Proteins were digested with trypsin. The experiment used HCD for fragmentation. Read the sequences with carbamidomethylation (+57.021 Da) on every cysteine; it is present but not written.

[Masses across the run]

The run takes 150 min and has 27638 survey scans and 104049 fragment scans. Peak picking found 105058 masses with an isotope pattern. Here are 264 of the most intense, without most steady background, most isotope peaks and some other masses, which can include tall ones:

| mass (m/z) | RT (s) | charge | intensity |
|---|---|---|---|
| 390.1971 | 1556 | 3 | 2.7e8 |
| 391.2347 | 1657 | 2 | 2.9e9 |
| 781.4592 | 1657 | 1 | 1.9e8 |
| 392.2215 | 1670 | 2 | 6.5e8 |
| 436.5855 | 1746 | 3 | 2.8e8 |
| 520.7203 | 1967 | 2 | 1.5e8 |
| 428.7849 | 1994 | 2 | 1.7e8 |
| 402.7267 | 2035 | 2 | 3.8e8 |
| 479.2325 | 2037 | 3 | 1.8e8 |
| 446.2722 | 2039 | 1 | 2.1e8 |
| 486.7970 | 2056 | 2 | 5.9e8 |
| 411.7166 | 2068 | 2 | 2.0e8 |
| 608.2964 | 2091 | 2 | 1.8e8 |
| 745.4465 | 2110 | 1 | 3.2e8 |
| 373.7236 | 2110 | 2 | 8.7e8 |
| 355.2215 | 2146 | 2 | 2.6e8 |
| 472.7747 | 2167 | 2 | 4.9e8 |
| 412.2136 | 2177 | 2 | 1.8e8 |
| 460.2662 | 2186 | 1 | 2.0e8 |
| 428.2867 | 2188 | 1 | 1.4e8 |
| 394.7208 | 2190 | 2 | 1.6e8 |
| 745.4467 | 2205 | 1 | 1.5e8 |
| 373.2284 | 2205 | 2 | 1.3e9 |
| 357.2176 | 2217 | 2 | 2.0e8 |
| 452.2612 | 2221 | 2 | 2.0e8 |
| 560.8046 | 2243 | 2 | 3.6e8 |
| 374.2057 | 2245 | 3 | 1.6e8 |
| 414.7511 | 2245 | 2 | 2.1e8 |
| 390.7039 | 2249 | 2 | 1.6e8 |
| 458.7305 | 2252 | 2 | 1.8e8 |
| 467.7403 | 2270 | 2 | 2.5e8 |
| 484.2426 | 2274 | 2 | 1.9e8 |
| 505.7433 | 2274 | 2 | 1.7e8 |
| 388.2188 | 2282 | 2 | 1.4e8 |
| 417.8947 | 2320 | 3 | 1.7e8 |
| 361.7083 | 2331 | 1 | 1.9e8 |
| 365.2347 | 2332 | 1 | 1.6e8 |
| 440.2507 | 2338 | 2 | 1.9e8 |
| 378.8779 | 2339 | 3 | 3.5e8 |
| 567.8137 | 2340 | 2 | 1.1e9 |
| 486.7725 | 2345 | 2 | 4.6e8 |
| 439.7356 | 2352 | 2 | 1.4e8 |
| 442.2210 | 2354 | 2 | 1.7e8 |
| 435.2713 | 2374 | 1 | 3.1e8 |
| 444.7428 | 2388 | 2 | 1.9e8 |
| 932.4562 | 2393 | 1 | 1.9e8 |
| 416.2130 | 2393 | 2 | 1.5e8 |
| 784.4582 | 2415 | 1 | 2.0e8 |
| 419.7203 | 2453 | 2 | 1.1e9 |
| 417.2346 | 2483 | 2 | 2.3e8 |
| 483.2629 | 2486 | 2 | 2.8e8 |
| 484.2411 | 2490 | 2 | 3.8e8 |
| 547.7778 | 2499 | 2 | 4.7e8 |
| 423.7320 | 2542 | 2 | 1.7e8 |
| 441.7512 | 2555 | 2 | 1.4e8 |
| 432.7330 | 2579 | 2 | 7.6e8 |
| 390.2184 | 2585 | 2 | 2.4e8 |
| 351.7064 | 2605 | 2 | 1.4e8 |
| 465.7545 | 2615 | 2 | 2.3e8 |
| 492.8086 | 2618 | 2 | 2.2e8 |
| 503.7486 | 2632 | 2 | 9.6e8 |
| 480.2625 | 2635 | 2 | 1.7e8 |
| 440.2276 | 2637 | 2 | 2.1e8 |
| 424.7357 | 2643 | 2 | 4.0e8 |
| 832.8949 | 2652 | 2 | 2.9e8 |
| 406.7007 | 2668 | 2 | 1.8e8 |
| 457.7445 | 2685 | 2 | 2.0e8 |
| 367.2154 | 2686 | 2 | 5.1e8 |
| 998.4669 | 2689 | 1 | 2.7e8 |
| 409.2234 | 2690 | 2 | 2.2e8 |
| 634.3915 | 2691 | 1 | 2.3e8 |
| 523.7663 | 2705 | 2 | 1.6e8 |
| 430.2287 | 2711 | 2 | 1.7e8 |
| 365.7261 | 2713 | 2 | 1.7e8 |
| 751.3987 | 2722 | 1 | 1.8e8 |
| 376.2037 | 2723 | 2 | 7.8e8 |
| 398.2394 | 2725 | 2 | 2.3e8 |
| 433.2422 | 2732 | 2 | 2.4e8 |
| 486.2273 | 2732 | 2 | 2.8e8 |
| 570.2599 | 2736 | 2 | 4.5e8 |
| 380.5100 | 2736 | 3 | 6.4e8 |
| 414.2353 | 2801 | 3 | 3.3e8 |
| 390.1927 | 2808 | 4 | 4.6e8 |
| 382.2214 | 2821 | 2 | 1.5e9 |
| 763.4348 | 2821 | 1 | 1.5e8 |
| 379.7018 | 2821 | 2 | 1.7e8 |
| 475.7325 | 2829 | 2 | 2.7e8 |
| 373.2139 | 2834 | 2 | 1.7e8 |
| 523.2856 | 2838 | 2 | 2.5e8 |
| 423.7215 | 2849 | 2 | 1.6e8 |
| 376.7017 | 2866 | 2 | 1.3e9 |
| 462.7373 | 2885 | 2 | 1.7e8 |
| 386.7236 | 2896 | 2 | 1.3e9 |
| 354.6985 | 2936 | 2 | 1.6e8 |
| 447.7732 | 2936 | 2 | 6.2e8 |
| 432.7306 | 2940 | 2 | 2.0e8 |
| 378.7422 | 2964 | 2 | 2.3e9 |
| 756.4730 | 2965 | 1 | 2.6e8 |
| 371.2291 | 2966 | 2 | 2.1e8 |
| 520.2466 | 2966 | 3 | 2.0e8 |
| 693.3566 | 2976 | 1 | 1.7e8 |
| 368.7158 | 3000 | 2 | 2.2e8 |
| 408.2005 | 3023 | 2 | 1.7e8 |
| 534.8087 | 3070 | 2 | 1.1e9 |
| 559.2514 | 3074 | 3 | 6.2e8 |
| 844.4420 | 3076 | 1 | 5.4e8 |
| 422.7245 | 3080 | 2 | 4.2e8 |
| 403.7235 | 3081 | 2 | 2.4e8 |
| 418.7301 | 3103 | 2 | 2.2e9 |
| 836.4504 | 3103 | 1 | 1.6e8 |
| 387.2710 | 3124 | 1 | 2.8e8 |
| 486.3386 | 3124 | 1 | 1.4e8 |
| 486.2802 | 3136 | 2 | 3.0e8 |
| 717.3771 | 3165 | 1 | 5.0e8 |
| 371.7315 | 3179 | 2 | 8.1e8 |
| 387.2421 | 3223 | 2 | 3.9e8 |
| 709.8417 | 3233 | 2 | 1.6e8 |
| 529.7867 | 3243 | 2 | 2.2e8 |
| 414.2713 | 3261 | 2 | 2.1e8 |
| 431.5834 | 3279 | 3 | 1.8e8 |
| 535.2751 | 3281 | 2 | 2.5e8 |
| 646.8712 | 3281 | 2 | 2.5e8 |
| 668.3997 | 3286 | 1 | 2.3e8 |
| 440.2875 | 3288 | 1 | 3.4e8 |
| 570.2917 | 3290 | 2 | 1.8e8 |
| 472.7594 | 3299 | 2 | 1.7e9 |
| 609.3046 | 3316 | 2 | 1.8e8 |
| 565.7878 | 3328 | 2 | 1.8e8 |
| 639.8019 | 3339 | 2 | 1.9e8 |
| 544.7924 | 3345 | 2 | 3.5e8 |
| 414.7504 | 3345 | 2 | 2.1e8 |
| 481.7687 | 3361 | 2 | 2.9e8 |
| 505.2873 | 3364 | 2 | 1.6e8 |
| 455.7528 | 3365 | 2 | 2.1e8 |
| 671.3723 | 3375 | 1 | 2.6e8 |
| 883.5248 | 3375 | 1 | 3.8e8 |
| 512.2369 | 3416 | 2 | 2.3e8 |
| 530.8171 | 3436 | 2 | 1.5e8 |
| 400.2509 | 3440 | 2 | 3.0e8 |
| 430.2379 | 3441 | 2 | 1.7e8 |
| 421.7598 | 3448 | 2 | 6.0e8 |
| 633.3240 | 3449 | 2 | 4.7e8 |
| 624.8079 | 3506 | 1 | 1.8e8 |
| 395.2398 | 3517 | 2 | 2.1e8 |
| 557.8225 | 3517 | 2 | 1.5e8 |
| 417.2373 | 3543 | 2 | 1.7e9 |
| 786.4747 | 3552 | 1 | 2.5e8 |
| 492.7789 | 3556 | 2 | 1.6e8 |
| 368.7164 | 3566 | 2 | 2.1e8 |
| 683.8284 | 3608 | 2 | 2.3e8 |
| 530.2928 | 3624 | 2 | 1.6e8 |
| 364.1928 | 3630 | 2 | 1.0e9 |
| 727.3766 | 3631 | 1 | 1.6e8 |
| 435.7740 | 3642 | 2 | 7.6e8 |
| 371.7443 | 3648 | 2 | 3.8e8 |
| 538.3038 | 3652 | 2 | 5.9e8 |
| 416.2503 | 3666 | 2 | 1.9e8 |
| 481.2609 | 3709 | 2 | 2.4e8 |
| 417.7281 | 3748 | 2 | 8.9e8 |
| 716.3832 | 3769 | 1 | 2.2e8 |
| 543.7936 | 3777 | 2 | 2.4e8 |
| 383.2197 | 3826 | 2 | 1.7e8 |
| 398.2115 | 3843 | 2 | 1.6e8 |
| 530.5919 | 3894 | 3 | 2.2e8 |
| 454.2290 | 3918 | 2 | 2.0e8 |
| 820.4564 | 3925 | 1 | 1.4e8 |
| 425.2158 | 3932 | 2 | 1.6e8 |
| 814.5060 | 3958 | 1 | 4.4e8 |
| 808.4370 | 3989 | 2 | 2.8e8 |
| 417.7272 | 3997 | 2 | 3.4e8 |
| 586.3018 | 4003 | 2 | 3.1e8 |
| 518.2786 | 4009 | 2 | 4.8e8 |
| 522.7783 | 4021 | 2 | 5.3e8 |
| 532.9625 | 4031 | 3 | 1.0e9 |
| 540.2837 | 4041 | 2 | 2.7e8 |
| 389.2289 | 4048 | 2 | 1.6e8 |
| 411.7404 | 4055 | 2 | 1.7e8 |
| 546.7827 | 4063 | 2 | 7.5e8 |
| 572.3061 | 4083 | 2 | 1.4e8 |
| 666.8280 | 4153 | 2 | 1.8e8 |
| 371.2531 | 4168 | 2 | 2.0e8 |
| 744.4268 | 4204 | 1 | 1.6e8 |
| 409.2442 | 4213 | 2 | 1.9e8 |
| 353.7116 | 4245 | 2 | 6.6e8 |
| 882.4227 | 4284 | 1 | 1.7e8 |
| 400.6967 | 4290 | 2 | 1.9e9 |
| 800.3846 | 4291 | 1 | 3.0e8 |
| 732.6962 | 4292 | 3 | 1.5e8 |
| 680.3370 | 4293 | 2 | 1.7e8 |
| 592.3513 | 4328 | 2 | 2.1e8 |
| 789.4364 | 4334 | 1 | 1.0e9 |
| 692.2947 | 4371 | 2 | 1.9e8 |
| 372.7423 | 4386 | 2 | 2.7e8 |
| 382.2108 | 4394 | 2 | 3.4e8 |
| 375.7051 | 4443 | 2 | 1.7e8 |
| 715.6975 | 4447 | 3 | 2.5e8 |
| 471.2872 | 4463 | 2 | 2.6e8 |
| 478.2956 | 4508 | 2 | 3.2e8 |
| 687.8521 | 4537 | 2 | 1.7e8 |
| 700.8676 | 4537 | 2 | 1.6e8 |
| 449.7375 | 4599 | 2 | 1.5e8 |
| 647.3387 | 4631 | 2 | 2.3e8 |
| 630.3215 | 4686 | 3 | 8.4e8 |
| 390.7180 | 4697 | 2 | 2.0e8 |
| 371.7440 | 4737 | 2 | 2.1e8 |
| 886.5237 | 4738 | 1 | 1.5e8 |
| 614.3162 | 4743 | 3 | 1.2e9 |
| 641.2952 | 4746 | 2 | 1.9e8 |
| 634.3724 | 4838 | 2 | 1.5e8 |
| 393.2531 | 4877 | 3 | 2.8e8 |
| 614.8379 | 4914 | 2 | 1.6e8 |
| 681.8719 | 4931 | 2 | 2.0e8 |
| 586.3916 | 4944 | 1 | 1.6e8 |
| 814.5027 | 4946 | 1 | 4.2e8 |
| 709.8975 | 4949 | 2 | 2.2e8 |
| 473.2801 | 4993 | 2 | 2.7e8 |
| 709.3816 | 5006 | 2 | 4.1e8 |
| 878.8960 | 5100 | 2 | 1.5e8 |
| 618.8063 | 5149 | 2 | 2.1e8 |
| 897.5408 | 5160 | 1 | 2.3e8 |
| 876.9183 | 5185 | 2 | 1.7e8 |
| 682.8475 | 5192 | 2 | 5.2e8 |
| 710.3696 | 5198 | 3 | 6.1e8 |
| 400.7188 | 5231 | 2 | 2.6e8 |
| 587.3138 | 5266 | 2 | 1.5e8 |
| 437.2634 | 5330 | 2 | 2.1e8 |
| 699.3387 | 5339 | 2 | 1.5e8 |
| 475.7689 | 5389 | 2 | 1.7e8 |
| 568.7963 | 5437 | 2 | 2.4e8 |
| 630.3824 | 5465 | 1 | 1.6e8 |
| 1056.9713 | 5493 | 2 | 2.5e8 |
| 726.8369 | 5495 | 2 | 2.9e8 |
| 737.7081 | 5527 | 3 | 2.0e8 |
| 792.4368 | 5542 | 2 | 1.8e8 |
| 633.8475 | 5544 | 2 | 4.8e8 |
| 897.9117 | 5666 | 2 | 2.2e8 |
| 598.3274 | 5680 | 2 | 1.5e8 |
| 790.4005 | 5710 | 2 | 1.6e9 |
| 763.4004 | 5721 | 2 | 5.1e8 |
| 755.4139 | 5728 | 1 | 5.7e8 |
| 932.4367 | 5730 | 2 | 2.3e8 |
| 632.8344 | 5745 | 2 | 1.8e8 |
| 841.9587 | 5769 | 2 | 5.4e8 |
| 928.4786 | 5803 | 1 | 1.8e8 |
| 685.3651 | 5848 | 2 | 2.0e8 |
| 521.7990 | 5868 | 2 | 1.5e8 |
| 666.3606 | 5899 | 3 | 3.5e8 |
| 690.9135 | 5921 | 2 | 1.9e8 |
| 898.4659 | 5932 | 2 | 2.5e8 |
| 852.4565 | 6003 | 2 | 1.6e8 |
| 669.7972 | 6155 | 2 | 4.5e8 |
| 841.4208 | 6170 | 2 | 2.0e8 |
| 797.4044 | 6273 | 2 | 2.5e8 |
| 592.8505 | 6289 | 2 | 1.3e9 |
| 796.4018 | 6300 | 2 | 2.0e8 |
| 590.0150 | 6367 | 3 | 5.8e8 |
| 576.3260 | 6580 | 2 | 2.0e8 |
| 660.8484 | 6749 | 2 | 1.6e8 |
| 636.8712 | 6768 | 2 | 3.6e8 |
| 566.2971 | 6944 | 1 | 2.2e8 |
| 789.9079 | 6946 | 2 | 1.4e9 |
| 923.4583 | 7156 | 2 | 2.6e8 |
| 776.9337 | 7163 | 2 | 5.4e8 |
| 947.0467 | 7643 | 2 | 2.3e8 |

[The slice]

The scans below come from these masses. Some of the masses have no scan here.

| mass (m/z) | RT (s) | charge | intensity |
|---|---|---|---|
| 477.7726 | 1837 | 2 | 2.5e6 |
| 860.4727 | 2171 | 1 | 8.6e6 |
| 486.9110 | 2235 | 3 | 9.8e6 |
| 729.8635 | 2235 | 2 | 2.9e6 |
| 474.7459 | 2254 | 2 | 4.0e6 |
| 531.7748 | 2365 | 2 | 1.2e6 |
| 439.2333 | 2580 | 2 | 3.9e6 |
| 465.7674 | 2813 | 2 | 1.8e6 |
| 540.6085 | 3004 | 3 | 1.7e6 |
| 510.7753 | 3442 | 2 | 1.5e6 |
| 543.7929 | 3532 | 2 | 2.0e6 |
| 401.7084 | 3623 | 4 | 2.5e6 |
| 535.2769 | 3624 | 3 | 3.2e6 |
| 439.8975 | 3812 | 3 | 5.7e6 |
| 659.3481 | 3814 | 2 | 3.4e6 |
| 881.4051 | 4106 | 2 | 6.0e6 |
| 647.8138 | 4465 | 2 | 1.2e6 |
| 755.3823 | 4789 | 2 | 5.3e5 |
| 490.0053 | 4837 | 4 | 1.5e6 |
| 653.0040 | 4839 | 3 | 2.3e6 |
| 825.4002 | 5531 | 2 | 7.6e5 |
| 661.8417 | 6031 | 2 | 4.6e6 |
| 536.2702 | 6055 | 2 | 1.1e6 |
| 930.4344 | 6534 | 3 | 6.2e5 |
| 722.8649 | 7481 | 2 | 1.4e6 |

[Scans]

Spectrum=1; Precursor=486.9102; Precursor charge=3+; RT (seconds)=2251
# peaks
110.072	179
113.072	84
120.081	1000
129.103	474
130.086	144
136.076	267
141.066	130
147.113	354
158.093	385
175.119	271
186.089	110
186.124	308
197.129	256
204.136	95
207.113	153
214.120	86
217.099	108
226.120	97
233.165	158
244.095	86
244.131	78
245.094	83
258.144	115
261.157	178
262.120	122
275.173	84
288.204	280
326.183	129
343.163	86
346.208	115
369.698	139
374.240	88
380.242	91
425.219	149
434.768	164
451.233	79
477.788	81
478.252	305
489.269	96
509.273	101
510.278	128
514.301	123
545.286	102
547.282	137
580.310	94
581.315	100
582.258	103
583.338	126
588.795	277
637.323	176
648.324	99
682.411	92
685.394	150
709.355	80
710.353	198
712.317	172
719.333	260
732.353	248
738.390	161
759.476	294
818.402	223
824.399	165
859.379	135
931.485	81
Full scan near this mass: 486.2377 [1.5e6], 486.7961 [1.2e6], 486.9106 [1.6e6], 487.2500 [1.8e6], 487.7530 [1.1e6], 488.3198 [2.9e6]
Rank 1: NAPSGTLVGDKEDR (confident, 99%)
Fragment matches: a2+ 158.093 | y1+ 175.119 | b2+ 186.089 | y12+++ 425.219 | y10++ 545.286 | y4+ 547.282 | y11++ 588.795 | y12++ 637.323 | y6+ 719.333 | y7+ 818.402 | y8+ 931.485
Probably co-isolated: FNEAYAQK (2+, m/z 485.74): y1+ 147.113 | b2+ 262.120 | y2+ 275.173 | y3+ 346.208 | y4+ 509.273 | y5+ 580.310 | y6+ 709.355

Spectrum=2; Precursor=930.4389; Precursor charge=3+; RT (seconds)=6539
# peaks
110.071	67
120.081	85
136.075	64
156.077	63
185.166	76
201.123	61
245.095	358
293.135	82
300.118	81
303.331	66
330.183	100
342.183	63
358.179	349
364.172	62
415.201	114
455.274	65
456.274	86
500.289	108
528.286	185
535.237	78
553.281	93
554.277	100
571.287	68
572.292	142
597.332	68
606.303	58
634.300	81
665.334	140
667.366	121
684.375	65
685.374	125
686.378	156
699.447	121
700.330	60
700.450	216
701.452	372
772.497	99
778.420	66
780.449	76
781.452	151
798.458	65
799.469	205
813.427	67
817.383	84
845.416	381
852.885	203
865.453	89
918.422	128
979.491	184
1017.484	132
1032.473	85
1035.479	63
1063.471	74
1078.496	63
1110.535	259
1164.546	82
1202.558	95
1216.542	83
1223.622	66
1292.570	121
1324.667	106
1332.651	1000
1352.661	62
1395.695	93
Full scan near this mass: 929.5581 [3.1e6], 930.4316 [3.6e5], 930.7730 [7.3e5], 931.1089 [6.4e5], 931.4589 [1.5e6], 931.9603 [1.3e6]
Rank 1: VAGCFVSTGTGGGNEATIMNSLSTLAHH (probable, 90%)
Fragment matches: imm H 110.071 | imm F 120.081 | y1+ 156.077 | y2+ 293.135 | y3+ 364.172 | b5+ 535.237 | a6+ 606.303 | b6+ 634.300 | y6+ 665.334 | y7+ 778.420 | y8+ 865.453 | y9+ 979.491 | y22++ 1078.496 | y10+ 1110.535 | y11+ 1223.622 | y12+ 1324.667 | y13+ 1395.695

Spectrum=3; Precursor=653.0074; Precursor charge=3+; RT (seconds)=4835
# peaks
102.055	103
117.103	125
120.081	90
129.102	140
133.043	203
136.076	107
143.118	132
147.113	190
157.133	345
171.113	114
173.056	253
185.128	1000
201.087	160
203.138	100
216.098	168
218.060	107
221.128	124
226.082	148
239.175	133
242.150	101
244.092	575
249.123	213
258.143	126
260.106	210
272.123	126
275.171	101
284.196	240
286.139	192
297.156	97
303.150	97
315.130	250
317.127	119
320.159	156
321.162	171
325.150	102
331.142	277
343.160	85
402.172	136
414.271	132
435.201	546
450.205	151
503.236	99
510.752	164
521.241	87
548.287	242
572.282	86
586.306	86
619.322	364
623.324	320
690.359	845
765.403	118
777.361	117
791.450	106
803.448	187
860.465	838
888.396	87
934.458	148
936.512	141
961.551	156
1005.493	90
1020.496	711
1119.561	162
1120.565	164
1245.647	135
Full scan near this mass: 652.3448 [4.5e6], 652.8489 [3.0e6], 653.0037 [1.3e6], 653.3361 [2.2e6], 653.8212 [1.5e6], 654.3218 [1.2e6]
Rank 1: NEALGLNPPHGLDMHITK (probable, 90%)
Fragment matches: imm E 102.055 | y1-H2O+ 129.102 | y1+ 147.113 | a2+ 216.098 | b2-H2O+ 226.082 | b2+ 244.092 | b3+ 315.130 | y11++ 623.324 | y14++ 765.403 | y11+ 1245.647

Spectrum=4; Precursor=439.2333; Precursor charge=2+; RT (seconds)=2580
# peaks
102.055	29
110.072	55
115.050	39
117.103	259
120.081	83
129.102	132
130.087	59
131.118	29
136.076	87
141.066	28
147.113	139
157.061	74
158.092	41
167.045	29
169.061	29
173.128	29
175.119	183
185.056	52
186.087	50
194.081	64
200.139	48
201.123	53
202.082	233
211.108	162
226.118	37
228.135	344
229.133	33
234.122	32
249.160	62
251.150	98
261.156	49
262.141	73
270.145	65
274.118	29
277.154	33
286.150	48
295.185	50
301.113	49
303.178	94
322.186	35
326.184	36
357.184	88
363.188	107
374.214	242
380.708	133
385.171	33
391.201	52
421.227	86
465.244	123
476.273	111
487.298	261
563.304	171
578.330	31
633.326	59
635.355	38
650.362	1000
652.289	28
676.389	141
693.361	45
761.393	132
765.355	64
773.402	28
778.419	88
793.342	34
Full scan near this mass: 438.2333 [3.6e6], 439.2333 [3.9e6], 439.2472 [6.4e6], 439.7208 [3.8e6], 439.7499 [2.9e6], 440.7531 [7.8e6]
Rank 1: SNLSLTDK (confident, 99%)
Fragment matches: y1-H2O+ 129.102 | y1-NH3+ 130.087 | y1+ 147.113 | b2-NH3+ 185.056 | b2+ 202.082 | y2+ 262.141 | y3+ 363.188 | b4-NH3+ 385.171 | y4+ 476.273 | y5+ 563.304 | y6+ 676.389 | y7-NH3+ 773.402
Probably co-isolated: ANDIGFNK (2+, m/z 439.72): b2+ 186.087 | y2+ 261.156 | b3+ 301.113 | y4+ 465.244 | y5+ 578.330 | y6+ 693.361

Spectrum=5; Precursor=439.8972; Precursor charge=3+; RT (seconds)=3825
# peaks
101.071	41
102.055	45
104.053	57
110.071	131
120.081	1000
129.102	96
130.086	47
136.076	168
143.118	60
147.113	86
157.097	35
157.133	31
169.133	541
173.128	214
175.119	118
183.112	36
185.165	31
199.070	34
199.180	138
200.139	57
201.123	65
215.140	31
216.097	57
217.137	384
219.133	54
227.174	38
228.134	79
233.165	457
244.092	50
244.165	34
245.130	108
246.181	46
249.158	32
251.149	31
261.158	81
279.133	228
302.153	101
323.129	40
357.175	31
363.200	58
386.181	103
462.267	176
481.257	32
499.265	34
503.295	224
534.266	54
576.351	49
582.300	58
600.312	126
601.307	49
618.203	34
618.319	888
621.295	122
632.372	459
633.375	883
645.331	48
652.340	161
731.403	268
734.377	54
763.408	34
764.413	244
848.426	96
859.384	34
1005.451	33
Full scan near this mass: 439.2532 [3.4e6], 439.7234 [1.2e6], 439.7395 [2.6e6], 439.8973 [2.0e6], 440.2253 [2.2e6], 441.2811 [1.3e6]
Rank 1: NELINLSSHYK (probable, 90%)
Fragment matches: imm E 102.055 | imm H 110.071 | y1-H2O+ 129.102 | y1-NH3+ 130.086 | imm Y 136.076 | y1+ 147.113 | a2+ 216.097 | b2+ 244.092 | y5-H2O++ 302.153 | b3+ 357.175 | y8++ 481.257 | y4+ 534.266 | y5+ 621.295 | y6+ 734.377 | y7+ 848.426

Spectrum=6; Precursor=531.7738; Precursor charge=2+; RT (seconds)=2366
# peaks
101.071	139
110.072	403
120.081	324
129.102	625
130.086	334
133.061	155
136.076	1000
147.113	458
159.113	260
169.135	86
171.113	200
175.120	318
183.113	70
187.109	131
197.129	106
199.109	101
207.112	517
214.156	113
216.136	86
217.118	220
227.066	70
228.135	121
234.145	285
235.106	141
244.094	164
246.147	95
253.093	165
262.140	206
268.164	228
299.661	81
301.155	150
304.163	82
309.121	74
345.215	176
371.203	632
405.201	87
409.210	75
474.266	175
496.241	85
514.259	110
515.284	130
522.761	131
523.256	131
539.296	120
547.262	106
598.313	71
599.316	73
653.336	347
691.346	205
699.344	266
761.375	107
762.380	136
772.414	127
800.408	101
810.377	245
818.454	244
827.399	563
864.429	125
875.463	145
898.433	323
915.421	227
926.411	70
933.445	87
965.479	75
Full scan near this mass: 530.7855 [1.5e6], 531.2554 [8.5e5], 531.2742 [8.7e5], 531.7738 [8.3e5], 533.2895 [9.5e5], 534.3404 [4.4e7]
Rank 1: RVDPANFDK picked at isotope +1 (confident, 99%)
Fragment matches: imm F 120.081 | y1-H2O+ 129.102 | y1-NH3+ 130.086 | y1+ 147.113 | y2+ 262.140 | b3+ 371.203 | y3+ 409.210 | prec-NH3++ 522.761 | y4+ 523.256 | b5+ 539.296 | b6+ 653.336 | y6+ 691.346 | a7+ 772.414 | b7+ 800.408 | b8+ 915.421

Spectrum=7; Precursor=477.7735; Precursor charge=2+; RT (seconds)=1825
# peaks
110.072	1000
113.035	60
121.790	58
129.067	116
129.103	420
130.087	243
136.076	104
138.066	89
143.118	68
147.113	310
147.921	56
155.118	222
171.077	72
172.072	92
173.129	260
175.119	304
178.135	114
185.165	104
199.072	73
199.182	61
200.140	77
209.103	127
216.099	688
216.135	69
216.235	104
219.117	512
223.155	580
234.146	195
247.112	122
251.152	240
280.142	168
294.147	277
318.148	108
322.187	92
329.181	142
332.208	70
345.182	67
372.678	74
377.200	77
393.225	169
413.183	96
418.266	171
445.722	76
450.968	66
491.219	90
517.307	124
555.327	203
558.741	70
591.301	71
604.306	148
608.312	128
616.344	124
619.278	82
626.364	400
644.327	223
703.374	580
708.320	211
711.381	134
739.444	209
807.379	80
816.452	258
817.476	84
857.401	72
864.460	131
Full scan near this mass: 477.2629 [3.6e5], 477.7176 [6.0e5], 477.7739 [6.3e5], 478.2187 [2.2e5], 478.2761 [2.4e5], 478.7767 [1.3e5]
Rank 1: TNIAHAISK (confident, 99%)
Fragment matches: imm H 110.072 | y1-H2O+ 129.103 | y1-NH3+ 130.087 | y1+ 147.113 | b2-NH3+ 199.072 | b2+ 216.099 | y2-H2O+ 216.135 | y2+ 234.146 | int. AHA 280.142 | int. IAH 322.187 | b3+ 329.181 | int. IAHA 393.225 | y4+ 418.266 | y5+ 555.327 | b6+ 608.312 | y6+ 626.364 | y7+ 739.444

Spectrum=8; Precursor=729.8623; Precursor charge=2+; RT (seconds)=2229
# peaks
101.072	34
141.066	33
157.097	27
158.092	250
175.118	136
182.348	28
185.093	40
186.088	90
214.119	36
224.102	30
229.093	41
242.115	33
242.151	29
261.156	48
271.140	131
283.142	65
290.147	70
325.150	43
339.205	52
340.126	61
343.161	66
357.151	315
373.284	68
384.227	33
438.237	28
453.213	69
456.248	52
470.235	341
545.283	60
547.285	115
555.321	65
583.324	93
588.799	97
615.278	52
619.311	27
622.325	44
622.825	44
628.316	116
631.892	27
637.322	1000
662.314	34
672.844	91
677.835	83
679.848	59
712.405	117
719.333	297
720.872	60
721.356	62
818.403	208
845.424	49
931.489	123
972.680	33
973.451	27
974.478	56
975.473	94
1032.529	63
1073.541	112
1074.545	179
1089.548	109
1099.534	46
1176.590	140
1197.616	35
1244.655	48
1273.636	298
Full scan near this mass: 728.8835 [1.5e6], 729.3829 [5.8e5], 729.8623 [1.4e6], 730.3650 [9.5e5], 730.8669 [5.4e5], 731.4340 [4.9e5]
Same neutral mass as scan 1, at another charge and at about the same time. Recurring here: that scan's y1+, y4+, y6+, y7+, y8+, y10++, y11++ and y12++.
Rank 1: NAPSGTLVGDKEDR (confident, 99%)
Fragment matches: int. VG 157.097 | a2+ 158.092 | y1+ 175.118 | int. PS 185.093 | b2+ 186.088 | int. PSG-H2O 224.102 | int. PSG 242.115 | b3+ 283.142 | y2+ 290.147 | int. PSGT 343.161 | int. PSGTL 456.248 | y10++ 545.283 | y4+ 547.285 | y11++ 588.799 | y12-H2O++ 628.316 | y12++ 637.322 | y5+ 662.314 | y13++ 672.844 | y6+ 719.333 | prec-NH3++ 721.356 | y7+ 818.403 | y8+ 931.489 | y9+ 1032.529 | y10+ 1089.548 | y11+ 1176.590 | y12+ 1273.636

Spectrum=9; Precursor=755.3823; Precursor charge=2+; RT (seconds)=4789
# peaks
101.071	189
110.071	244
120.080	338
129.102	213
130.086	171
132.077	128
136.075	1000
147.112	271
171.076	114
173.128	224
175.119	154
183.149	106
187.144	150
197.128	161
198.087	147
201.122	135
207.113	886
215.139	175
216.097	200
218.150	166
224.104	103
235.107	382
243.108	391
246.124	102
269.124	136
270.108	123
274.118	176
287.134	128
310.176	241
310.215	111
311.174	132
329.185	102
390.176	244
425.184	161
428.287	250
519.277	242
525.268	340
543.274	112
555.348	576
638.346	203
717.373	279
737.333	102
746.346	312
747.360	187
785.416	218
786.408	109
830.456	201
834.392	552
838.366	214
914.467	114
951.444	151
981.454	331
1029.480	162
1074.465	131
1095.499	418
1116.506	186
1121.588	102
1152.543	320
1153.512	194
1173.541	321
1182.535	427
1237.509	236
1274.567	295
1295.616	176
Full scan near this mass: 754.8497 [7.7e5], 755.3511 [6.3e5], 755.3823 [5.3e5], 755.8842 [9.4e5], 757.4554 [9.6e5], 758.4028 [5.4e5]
Rank 1: LTLSNFSSQEVER (confident, 99%)
Fragment matches: imm Q 101.071 | imm F 120.080 | y1+ 175.119 | a2+ 187.144 | b2-H2O+ 197.128 | b2+ 215.139 | y2-NH3+ 287.134 | b3-H2O+ 310.215 | y6+ 747.360 | y7+ 834.392 | y8+ 981.454 | y9+ 1095.499 | y10+ 1182.535 | y11+ 1295.616

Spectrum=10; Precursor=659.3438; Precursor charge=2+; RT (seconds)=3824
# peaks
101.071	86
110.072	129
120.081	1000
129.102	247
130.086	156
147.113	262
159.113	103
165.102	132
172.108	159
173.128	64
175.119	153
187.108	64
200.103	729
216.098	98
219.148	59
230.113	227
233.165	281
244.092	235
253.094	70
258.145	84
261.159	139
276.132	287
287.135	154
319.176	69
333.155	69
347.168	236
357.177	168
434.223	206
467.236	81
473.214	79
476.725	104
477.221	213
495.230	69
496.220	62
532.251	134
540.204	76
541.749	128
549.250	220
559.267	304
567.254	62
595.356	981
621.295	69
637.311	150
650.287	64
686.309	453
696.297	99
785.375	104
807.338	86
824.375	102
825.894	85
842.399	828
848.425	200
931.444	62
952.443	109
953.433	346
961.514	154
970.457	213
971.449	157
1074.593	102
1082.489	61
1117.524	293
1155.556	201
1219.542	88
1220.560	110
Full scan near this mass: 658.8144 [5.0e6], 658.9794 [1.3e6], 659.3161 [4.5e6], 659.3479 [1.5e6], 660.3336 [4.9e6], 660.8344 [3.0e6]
The same neutral mass as scan 5, in a different charge state and at about the same time. Shared peaks include scan 5's b2+, b3+, y1+, y5+ and y7+.
Rank 1: NELINLSSHYK (probable, 90%)
Fragment matches: imm H 110.072 | y1-H2O+ 129.102 | y1-NH3+ 130.086 | y1+ 147.113 | a2+ 216.098 | b2+ 244.092 | b3+ 357.177 | y5+ 621.295 | y7+ 848.425 | y8+ 961.514 | y9+ 1074.593

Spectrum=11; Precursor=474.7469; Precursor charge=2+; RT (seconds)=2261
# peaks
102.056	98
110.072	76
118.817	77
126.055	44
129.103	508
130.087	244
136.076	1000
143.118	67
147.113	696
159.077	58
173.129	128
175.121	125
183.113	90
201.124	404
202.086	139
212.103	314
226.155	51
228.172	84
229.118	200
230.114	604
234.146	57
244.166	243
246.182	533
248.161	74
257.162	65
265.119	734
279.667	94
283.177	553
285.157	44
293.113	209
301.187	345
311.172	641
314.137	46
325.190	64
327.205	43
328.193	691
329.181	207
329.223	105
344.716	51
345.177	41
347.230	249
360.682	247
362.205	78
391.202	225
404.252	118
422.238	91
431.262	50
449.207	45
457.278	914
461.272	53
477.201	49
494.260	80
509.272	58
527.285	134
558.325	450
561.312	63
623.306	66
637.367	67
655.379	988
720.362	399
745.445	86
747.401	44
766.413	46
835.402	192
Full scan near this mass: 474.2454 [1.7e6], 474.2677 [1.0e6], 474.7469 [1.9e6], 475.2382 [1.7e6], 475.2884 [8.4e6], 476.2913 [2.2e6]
Rank 1: LDNCVVTK (probable, 90%)
Fragment matches: y1-H2O+ 129.103 | y1-NH3+ 130.087 | y1+ 147.113 | a2+ 201.124 | b2+ 229.118 | y2+ 248.161 | y3-H2O+ 329.223 | y3+ 347.230 | y6+ 720.362 | y7+ 835.402
Probably co-isolated: YEPPVQSK (2+, m/z 474.25): y2+ 234.146 | b2+ 293.113 | y3+ 362.205 | y4+ 461.272 | y5+ 558.325 | y6+ 655.379

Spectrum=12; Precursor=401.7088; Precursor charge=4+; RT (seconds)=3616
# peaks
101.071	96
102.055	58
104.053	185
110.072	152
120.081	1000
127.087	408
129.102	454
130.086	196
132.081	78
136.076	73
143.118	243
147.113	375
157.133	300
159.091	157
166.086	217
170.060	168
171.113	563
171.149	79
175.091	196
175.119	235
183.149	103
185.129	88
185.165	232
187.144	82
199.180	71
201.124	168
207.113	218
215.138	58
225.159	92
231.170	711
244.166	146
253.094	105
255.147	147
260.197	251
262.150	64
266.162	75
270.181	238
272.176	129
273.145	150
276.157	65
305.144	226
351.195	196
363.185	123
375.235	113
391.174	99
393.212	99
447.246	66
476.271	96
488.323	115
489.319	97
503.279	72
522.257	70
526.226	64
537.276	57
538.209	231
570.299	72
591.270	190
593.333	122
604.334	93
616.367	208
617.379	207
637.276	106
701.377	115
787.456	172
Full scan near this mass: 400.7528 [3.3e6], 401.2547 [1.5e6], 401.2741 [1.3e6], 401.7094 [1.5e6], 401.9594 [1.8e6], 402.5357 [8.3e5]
Rank 1: AMSFDHKPTLLSEK (probable, 90%)
Fragment matches: imm E 102.055 | imm M 104.053 | imm H 110.072 | imm F 120.081 | y1-H2O+ 129.102 | y1-NH3+ 130.086 | y1+ 147.113 | a2+ 175.091 | y2+ 276.157 | y3+ 363.185 | y4+ 476.271 | y12++ 701.377 | y7+ 787.456

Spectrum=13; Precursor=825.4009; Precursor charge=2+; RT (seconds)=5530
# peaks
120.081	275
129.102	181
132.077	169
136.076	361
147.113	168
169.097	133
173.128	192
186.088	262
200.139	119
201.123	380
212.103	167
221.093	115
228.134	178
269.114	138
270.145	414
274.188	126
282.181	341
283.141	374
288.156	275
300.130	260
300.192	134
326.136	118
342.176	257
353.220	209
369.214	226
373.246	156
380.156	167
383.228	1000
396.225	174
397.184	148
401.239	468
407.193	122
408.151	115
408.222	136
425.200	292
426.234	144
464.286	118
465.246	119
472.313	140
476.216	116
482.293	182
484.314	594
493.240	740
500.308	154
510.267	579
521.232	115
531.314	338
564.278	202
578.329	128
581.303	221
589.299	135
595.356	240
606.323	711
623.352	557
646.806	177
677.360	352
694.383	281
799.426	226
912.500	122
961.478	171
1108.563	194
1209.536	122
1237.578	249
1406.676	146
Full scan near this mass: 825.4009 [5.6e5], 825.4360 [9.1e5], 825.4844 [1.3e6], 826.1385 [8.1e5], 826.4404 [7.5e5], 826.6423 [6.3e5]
Rank 1: GQNIEFSLDDPSISK (probable, 90%)
Fragment matches: imm F 120.081 | y1-H2O+ 129.102 | y1+ 147.113 | b2+ 186.088 | b3+ 300.130 | y5+ 531.314 | y9+ 961.478 | y10+ 1108.563 | y11+ 1237.578

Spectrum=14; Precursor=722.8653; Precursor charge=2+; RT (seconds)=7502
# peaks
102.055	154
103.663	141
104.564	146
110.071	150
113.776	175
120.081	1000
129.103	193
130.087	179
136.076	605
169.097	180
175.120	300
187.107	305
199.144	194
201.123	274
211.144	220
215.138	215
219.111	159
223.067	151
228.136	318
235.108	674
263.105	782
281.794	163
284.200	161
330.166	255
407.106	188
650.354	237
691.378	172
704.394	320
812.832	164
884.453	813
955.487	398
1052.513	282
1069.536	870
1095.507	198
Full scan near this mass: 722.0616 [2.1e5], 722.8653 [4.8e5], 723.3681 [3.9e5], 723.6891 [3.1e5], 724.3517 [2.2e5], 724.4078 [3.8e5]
Rank 1: DFINAYASFLQR (confident, 99%)
Fragment matches: imm F 120.081 | imm Y 136.076 | y1+ 175.120 | a2+ 235.108 | b2+ 263.105 | y5+ 650.354 | y7+ 884.453 | y8+ 955.487 | y9-NH3+ 1052.513 | y9+ 1069.536

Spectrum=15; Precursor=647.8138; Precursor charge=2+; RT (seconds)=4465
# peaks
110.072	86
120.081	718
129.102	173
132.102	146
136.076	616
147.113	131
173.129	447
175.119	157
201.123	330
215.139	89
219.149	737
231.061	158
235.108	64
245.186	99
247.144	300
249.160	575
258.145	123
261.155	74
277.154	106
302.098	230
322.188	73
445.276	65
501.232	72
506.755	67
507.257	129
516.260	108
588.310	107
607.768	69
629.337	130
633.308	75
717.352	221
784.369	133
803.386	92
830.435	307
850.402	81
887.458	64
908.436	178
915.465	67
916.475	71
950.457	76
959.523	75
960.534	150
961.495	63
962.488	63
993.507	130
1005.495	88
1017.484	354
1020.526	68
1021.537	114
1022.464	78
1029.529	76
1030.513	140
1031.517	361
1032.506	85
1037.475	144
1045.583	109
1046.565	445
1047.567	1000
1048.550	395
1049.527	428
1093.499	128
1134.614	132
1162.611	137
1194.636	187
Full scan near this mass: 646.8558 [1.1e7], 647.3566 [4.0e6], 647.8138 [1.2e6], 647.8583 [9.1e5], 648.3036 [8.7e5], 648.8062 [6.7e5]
Rank 1: SGIEFQEDIEK (probable, 90%)
Fragment matches: imm F 120.081 | y1-H2O+ 129.102 | y1+ 147.113 | b3+ 258.145 | y5+ 633.308 | y7+ 908.436 | y8+ 1037.475

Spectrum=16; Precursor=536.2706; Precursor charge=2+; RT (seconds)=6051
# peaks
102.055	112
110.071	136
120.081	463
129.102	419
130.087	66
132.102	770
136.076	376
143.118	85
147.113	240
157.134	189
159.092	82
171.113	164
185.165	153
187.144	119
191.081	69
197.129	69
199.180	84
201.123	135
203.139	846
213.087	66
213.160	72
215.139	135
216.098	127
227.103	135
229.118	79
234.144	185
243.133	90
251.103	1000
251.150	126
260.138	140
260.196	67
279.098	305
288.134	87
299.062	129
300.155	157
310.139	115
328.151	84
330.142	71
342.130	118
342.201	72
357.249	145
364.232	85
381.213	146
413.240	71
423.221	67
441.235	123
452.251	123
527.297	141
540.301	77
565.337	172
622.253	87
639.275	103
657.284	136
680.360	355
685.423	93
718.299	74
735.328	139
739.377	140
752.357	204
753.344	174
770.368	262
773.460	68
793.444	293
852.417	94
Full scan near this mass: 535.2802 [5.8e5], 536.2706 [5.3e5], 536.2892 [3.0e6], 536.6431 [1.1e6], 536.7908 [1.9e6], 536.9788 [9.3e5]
Rank 1: DYIDLAFSK (confident, 99%)
Fragment matches: imm F 120.081 | y1-H2O+ 129.102 | y1-NH3+ 130.087 | imm Y 136.076 | y1+ 147.113 | y2+ 234.144 | a2+ 251.103 | b2+ 279.098 | int. DLA 300.155 | int. IDL 342.201 | y3+ 381.213 | int. IDLA 413.240 | y4+ 452.251 | y5+ 565.337 | y6+ 680.360 | y7+ 793.444
Probably co-isolated: HLLYPDIATNLPLK (3+, m/z 536.64): b2+ 251.150 | y2+ 260.196 | y3+ 357.249 | b3+ 364.232 | b4+ 527.297 | y6+ 685.423 | b6+ 739.377

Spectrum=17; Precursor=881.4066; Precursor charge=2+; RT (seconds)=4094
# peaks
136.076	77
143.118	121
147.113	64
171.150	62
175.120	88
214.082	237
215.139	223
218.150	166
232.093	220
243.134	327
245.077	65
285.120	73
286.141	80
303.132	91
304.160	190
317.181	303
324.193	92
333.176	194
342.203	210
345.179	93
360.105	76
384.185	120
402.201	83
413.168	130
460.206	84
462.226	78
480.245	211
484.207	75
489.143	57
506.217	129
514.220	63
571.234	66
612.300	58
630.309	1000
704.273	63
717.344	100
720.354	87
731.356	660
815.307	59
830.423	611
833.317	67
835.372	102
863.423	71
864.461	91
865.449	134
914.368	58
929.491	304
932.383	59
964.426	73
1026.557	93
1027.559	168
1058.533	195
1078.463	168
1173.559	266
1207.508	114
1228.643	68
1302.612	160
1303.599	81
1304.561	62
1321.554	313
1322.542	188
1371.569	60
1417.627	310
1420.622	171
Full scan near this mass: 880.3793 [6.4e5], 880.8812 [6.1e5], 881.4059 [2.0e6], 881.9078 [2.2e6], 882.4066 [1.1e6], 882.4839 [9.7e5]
Rank 1: SSGIDEDEVVTPAEDAK (confident, 99%)
Fragment matches: y1+ 147.113 | b3-H2O+ 214.082 | y2+ 218.150 | b3+ 232.093 | int. DE 245.077 | int. GID 286.141 | a4+ 317.181 | y3+ 333.176 | b4+ 345.179 | int. DED 360.105 | int. PAED 413.168 | b5+ 460.206 | y4+ 462.226 | int. PAEDA 484.207 | int. DEDE 489.143 | b6-H2O+ 571.234 | y6-H2O+ 612.300 | y6+ 630.309 | b7+ 704.273 | y7+ 731.356 | b8-H2O+ 815.307 | y8+ 830.423 | b8+ 833.317 | b9-H2O+ 914.368 | y9+ 929.491 | b9+ 932.383 | y10+ 1058.533 | y11+ 1173.559 | y12+ 1302.612 | y13+ 1417.627

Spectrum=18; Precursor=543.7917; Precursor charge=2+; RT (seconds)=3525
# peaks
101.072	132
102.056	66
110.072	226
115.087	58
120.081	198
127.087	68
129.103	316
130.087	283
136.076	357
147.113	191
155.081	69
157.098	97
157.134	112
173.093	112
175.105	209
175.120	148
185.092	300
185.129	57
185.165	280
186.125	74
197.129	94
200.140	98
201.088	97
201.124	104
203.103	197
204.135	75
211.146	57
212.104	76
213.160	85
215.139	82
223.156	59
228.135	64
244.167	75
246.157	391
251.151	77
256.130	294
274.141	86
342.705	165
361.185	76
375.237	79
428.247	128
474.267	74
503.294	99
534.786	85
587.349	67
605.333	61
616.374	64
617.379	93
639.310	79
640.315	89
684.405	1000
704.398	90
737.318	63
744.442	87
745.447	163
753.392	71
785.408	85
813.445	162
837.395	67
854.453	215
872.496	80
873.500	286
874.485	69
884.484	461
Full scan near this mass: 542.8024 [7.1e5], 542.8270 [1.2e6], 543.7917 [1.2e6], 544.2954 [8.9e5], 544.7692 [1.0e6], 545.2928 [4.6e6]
Rank 1: TTAEPLIDAR (confident, 99%)
Fragment matches: imm E 102.056 | a2+ 175.105 | y1+ 175.120 | b2-H2O+ 185.092 | b2+ 203.103 | y2+ 246.157 | b3-H2O+ 256.130 | b3+ 274.141 | y6++ 342.705 | y3+ 361.185 | y4+ 474.267 | prec-H2O++ 534.786 | y5+ 587.349 | y6+ 684.405 | y7+ 813.445 | y8+ 884.484

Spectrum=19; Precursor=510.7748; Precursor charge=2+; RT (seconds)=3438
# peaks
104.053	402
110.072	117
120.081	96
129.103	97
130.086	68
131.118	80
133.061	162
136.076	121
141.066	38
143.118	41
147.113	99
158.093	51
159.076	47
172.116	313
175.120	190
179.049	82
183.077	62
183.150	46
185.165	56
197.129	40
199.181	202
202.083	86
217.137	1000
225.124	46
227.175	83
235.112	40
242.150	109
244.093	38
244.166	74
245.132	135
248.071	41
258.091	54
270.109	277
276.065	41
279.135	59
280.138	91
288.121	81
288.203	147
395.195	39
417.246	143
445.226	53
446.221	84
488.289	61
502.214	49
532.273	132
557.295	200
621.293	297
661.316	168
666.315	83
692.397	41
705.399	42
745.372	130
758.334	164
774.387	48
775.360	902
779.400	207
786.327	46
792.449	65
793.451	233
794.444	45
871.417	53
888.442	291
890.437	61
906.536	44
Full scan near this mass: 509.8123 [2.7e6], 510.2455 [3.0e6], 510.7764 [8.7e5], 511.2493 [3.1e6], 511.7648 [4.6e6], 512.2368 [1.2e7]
Rank 1: IQLGETTMK (probable, 90%)
Fragment matches: imm M 104.053 | y1-H2O+ 129.103 | y1-NH3+ 130.086 | y1+ 147.113 | b2-NH3+ 225.124 | b2+ 242.150 | y8-H2O++ 445.226 | y6+ 666.315 | y7+ 779.400 | y8-NH3+ 890.437

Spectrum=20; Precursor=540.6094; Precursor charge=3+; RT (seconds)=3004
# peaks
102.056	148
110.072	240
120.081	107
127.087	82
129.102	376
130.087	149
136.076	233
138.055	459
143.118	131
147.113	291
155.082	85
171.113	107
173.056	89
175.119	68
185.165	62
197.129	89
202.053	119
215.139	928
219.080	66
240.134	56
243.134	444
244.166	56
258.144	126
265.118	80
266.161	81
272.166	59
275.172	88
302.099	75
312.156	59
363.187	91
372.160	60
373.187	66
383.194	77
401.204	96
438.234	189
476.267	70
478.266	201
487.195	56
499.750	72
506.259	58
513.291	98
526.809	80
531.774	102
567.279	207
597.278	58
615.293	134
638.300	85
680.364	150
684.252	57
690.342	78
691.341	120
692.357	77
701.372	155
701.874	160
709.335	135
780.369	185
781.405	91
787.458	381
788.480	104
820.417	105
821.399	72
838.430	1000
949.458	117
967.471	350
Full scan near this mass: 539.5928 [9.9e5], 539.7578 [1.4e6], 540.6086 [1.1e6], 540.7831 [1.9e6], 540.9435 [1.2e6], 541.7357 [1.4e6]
Compared with scan 12, this peptide measures about 16.00 Da heavier. Recurring here: scan 12's y1+, y3+, y4+, y7+ and y12++.
Rank 1: AM[Oxidation]SFDHKPTLLSEK (probable, 90%)
Fragment matches: imm E 102.056 | imm H 110.072 | imm F 120.081 | y1-H2O+ 129.102 | y1-NH3+ 130.087 | y1+ 147.113 | b2-CH4SO+ 155.082 | b2+ 219.080 | y2-H2O+ 258.144 | y3+ 363.187 | y4+ 476.267 | y9++ 526.809 | y12++ 701.372 | y12++ iso1 701.874 | y7+ 787.458
Probably co-isolated: LEGTIEYQK (2+, m/z 540.78): b2+ 243.134 | y2+ 275.172 | b4+ 401.204 | y3+ 438.234 | y4+ 567.279 | y5+ 680.364 | y6+ 781.405 | y7+ 838.430 | y8+ 967.471

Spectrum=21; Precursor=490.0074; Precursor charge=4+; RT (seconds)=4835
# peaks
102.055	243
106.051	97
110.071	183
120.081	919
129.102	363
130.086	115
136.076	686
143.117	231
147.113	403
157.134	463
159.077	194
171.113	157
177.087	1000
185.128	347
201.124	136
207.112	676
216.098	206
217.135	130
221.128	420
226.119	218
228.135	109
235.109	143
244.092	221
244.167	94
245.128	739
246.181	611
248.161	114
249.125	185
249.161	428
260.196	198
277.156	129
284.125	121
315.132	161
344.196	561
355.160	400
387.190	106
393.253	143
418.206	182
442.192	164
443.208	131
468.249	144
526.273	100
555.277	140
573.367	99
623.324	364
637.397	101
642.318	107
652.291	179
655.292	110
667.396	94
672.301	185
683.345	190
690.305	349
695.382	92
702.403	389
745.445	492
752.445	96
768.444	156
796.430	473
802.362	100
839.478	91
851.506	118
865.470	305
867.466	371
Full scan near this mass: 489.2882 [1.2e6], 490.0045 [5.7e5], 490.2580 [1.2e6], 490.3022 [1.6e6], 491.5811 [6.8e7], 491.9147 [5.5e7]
The same neutral mass as scan 3, in a different charge state and at about the same time. Recurring here: that scan's b2+, b3+, y1+ and y11++.
Rank 1: NEALGLNPPHGLDMHITK (probable, 90%)
Fragment matches: imm E 102.055 | imm H 110.071 | y1-H2O+ 129.102 | y1-NH3+ 130.086 | y1+ 147.113 | a2+ 216.098 | b2+ 244.092 | y2+ 248.161 | b3+ 315.132 | y9++ 526.273 | y11++ 623.324

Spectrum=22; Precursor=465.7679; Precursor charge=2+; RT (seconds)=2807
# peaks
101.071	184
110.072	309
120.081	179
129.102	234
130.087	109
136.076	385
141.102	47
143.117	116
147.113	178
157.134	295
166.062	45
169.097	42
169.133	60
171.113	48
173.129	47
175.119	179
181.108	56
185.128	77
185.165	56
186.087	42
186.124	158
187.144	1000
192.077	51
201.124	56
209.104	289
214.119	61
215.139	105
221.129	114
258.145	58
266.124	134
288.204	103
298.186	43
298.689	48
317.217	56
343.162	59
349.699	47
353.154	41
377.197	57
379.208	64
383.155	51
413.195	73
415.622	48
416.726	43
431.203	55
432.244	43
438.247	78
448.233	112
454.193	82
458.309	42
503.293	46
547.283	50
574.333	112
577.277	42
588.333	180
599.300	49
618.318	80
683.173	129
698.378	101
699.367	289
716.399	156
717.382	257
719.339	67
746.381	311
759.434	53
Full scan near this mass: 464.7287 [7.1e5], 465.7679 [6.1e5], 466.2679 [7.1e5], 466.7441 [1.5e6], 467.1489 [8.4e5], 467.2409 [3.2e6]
Rank 1: TLQGVDAVK (confident, 99%)
Fragment matches: imm Q 101.071 | y1-H2O+ 129.102 | y1-NH3+ 130.087 | y1+ 147.113 | a2+ 187.144 | b2+ 215.139 | y3+ 317.217 | int. GVDA 343.162 | y7-H2O++ 349.699 | y4+ 432.244 | y6+ 588.333 | y7-H2O+ 698.378 | y7-NH3+ 699.367 | y7+ 716.399

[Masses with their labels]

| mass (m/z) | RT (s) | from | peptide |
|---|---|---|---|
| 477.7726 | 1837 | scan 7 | TNIAHAISK |
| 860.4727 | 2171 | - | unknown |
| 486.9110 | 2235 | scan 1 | NAPSGTLVGDKEDR |
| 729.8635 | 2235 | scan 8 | NAPSGTLVGDKEDR |
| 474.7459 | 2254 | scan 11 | LDNCVVTK |
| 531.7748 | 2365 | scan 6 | RVDPANFDK picked at isotope +1 |
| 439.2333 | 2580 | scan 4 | SNLSLTDK |
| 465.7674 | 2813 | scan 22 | TLQGVDAVK |
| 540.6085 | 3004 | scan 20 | AM[Oxidation]SFDHKPTLLSEK |
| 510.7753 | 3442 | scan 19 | IQLGETTMK |
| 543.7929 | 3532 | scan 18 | TTAEPLIDAR |
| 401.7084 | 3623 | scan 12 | AMSFDHKPTLLSEK |
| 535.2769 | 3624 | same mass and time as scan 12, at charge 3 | AMSFDHKPTLLSEK |
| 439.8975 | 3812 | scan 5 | NELINLSSHYK |
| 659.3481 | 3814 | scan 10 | NELINLSSHYK |
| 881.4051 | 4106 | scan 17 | SSGIDEDEVVTPAEDAK |
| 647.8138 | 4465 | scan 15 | SGIEFQEDIEK |
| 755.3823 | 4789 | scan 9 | LTLSNFSSQEVER |
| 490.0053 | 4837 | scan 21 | NEALGLNPPHGLDMHITK |
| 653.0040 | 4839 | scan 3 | NEALGLNPPHGLDMHITK |
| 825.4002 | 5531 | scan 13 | GQNIEFSLDDPSISK |
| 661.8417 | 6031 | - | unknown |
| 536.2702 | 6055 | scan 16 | DYIDLAFSK |
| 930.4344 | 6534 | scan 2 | VAGCFVSTGTGGGNEATIMNSLSTLAHH |
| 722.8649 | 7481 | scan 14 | DFINAYASFLQR |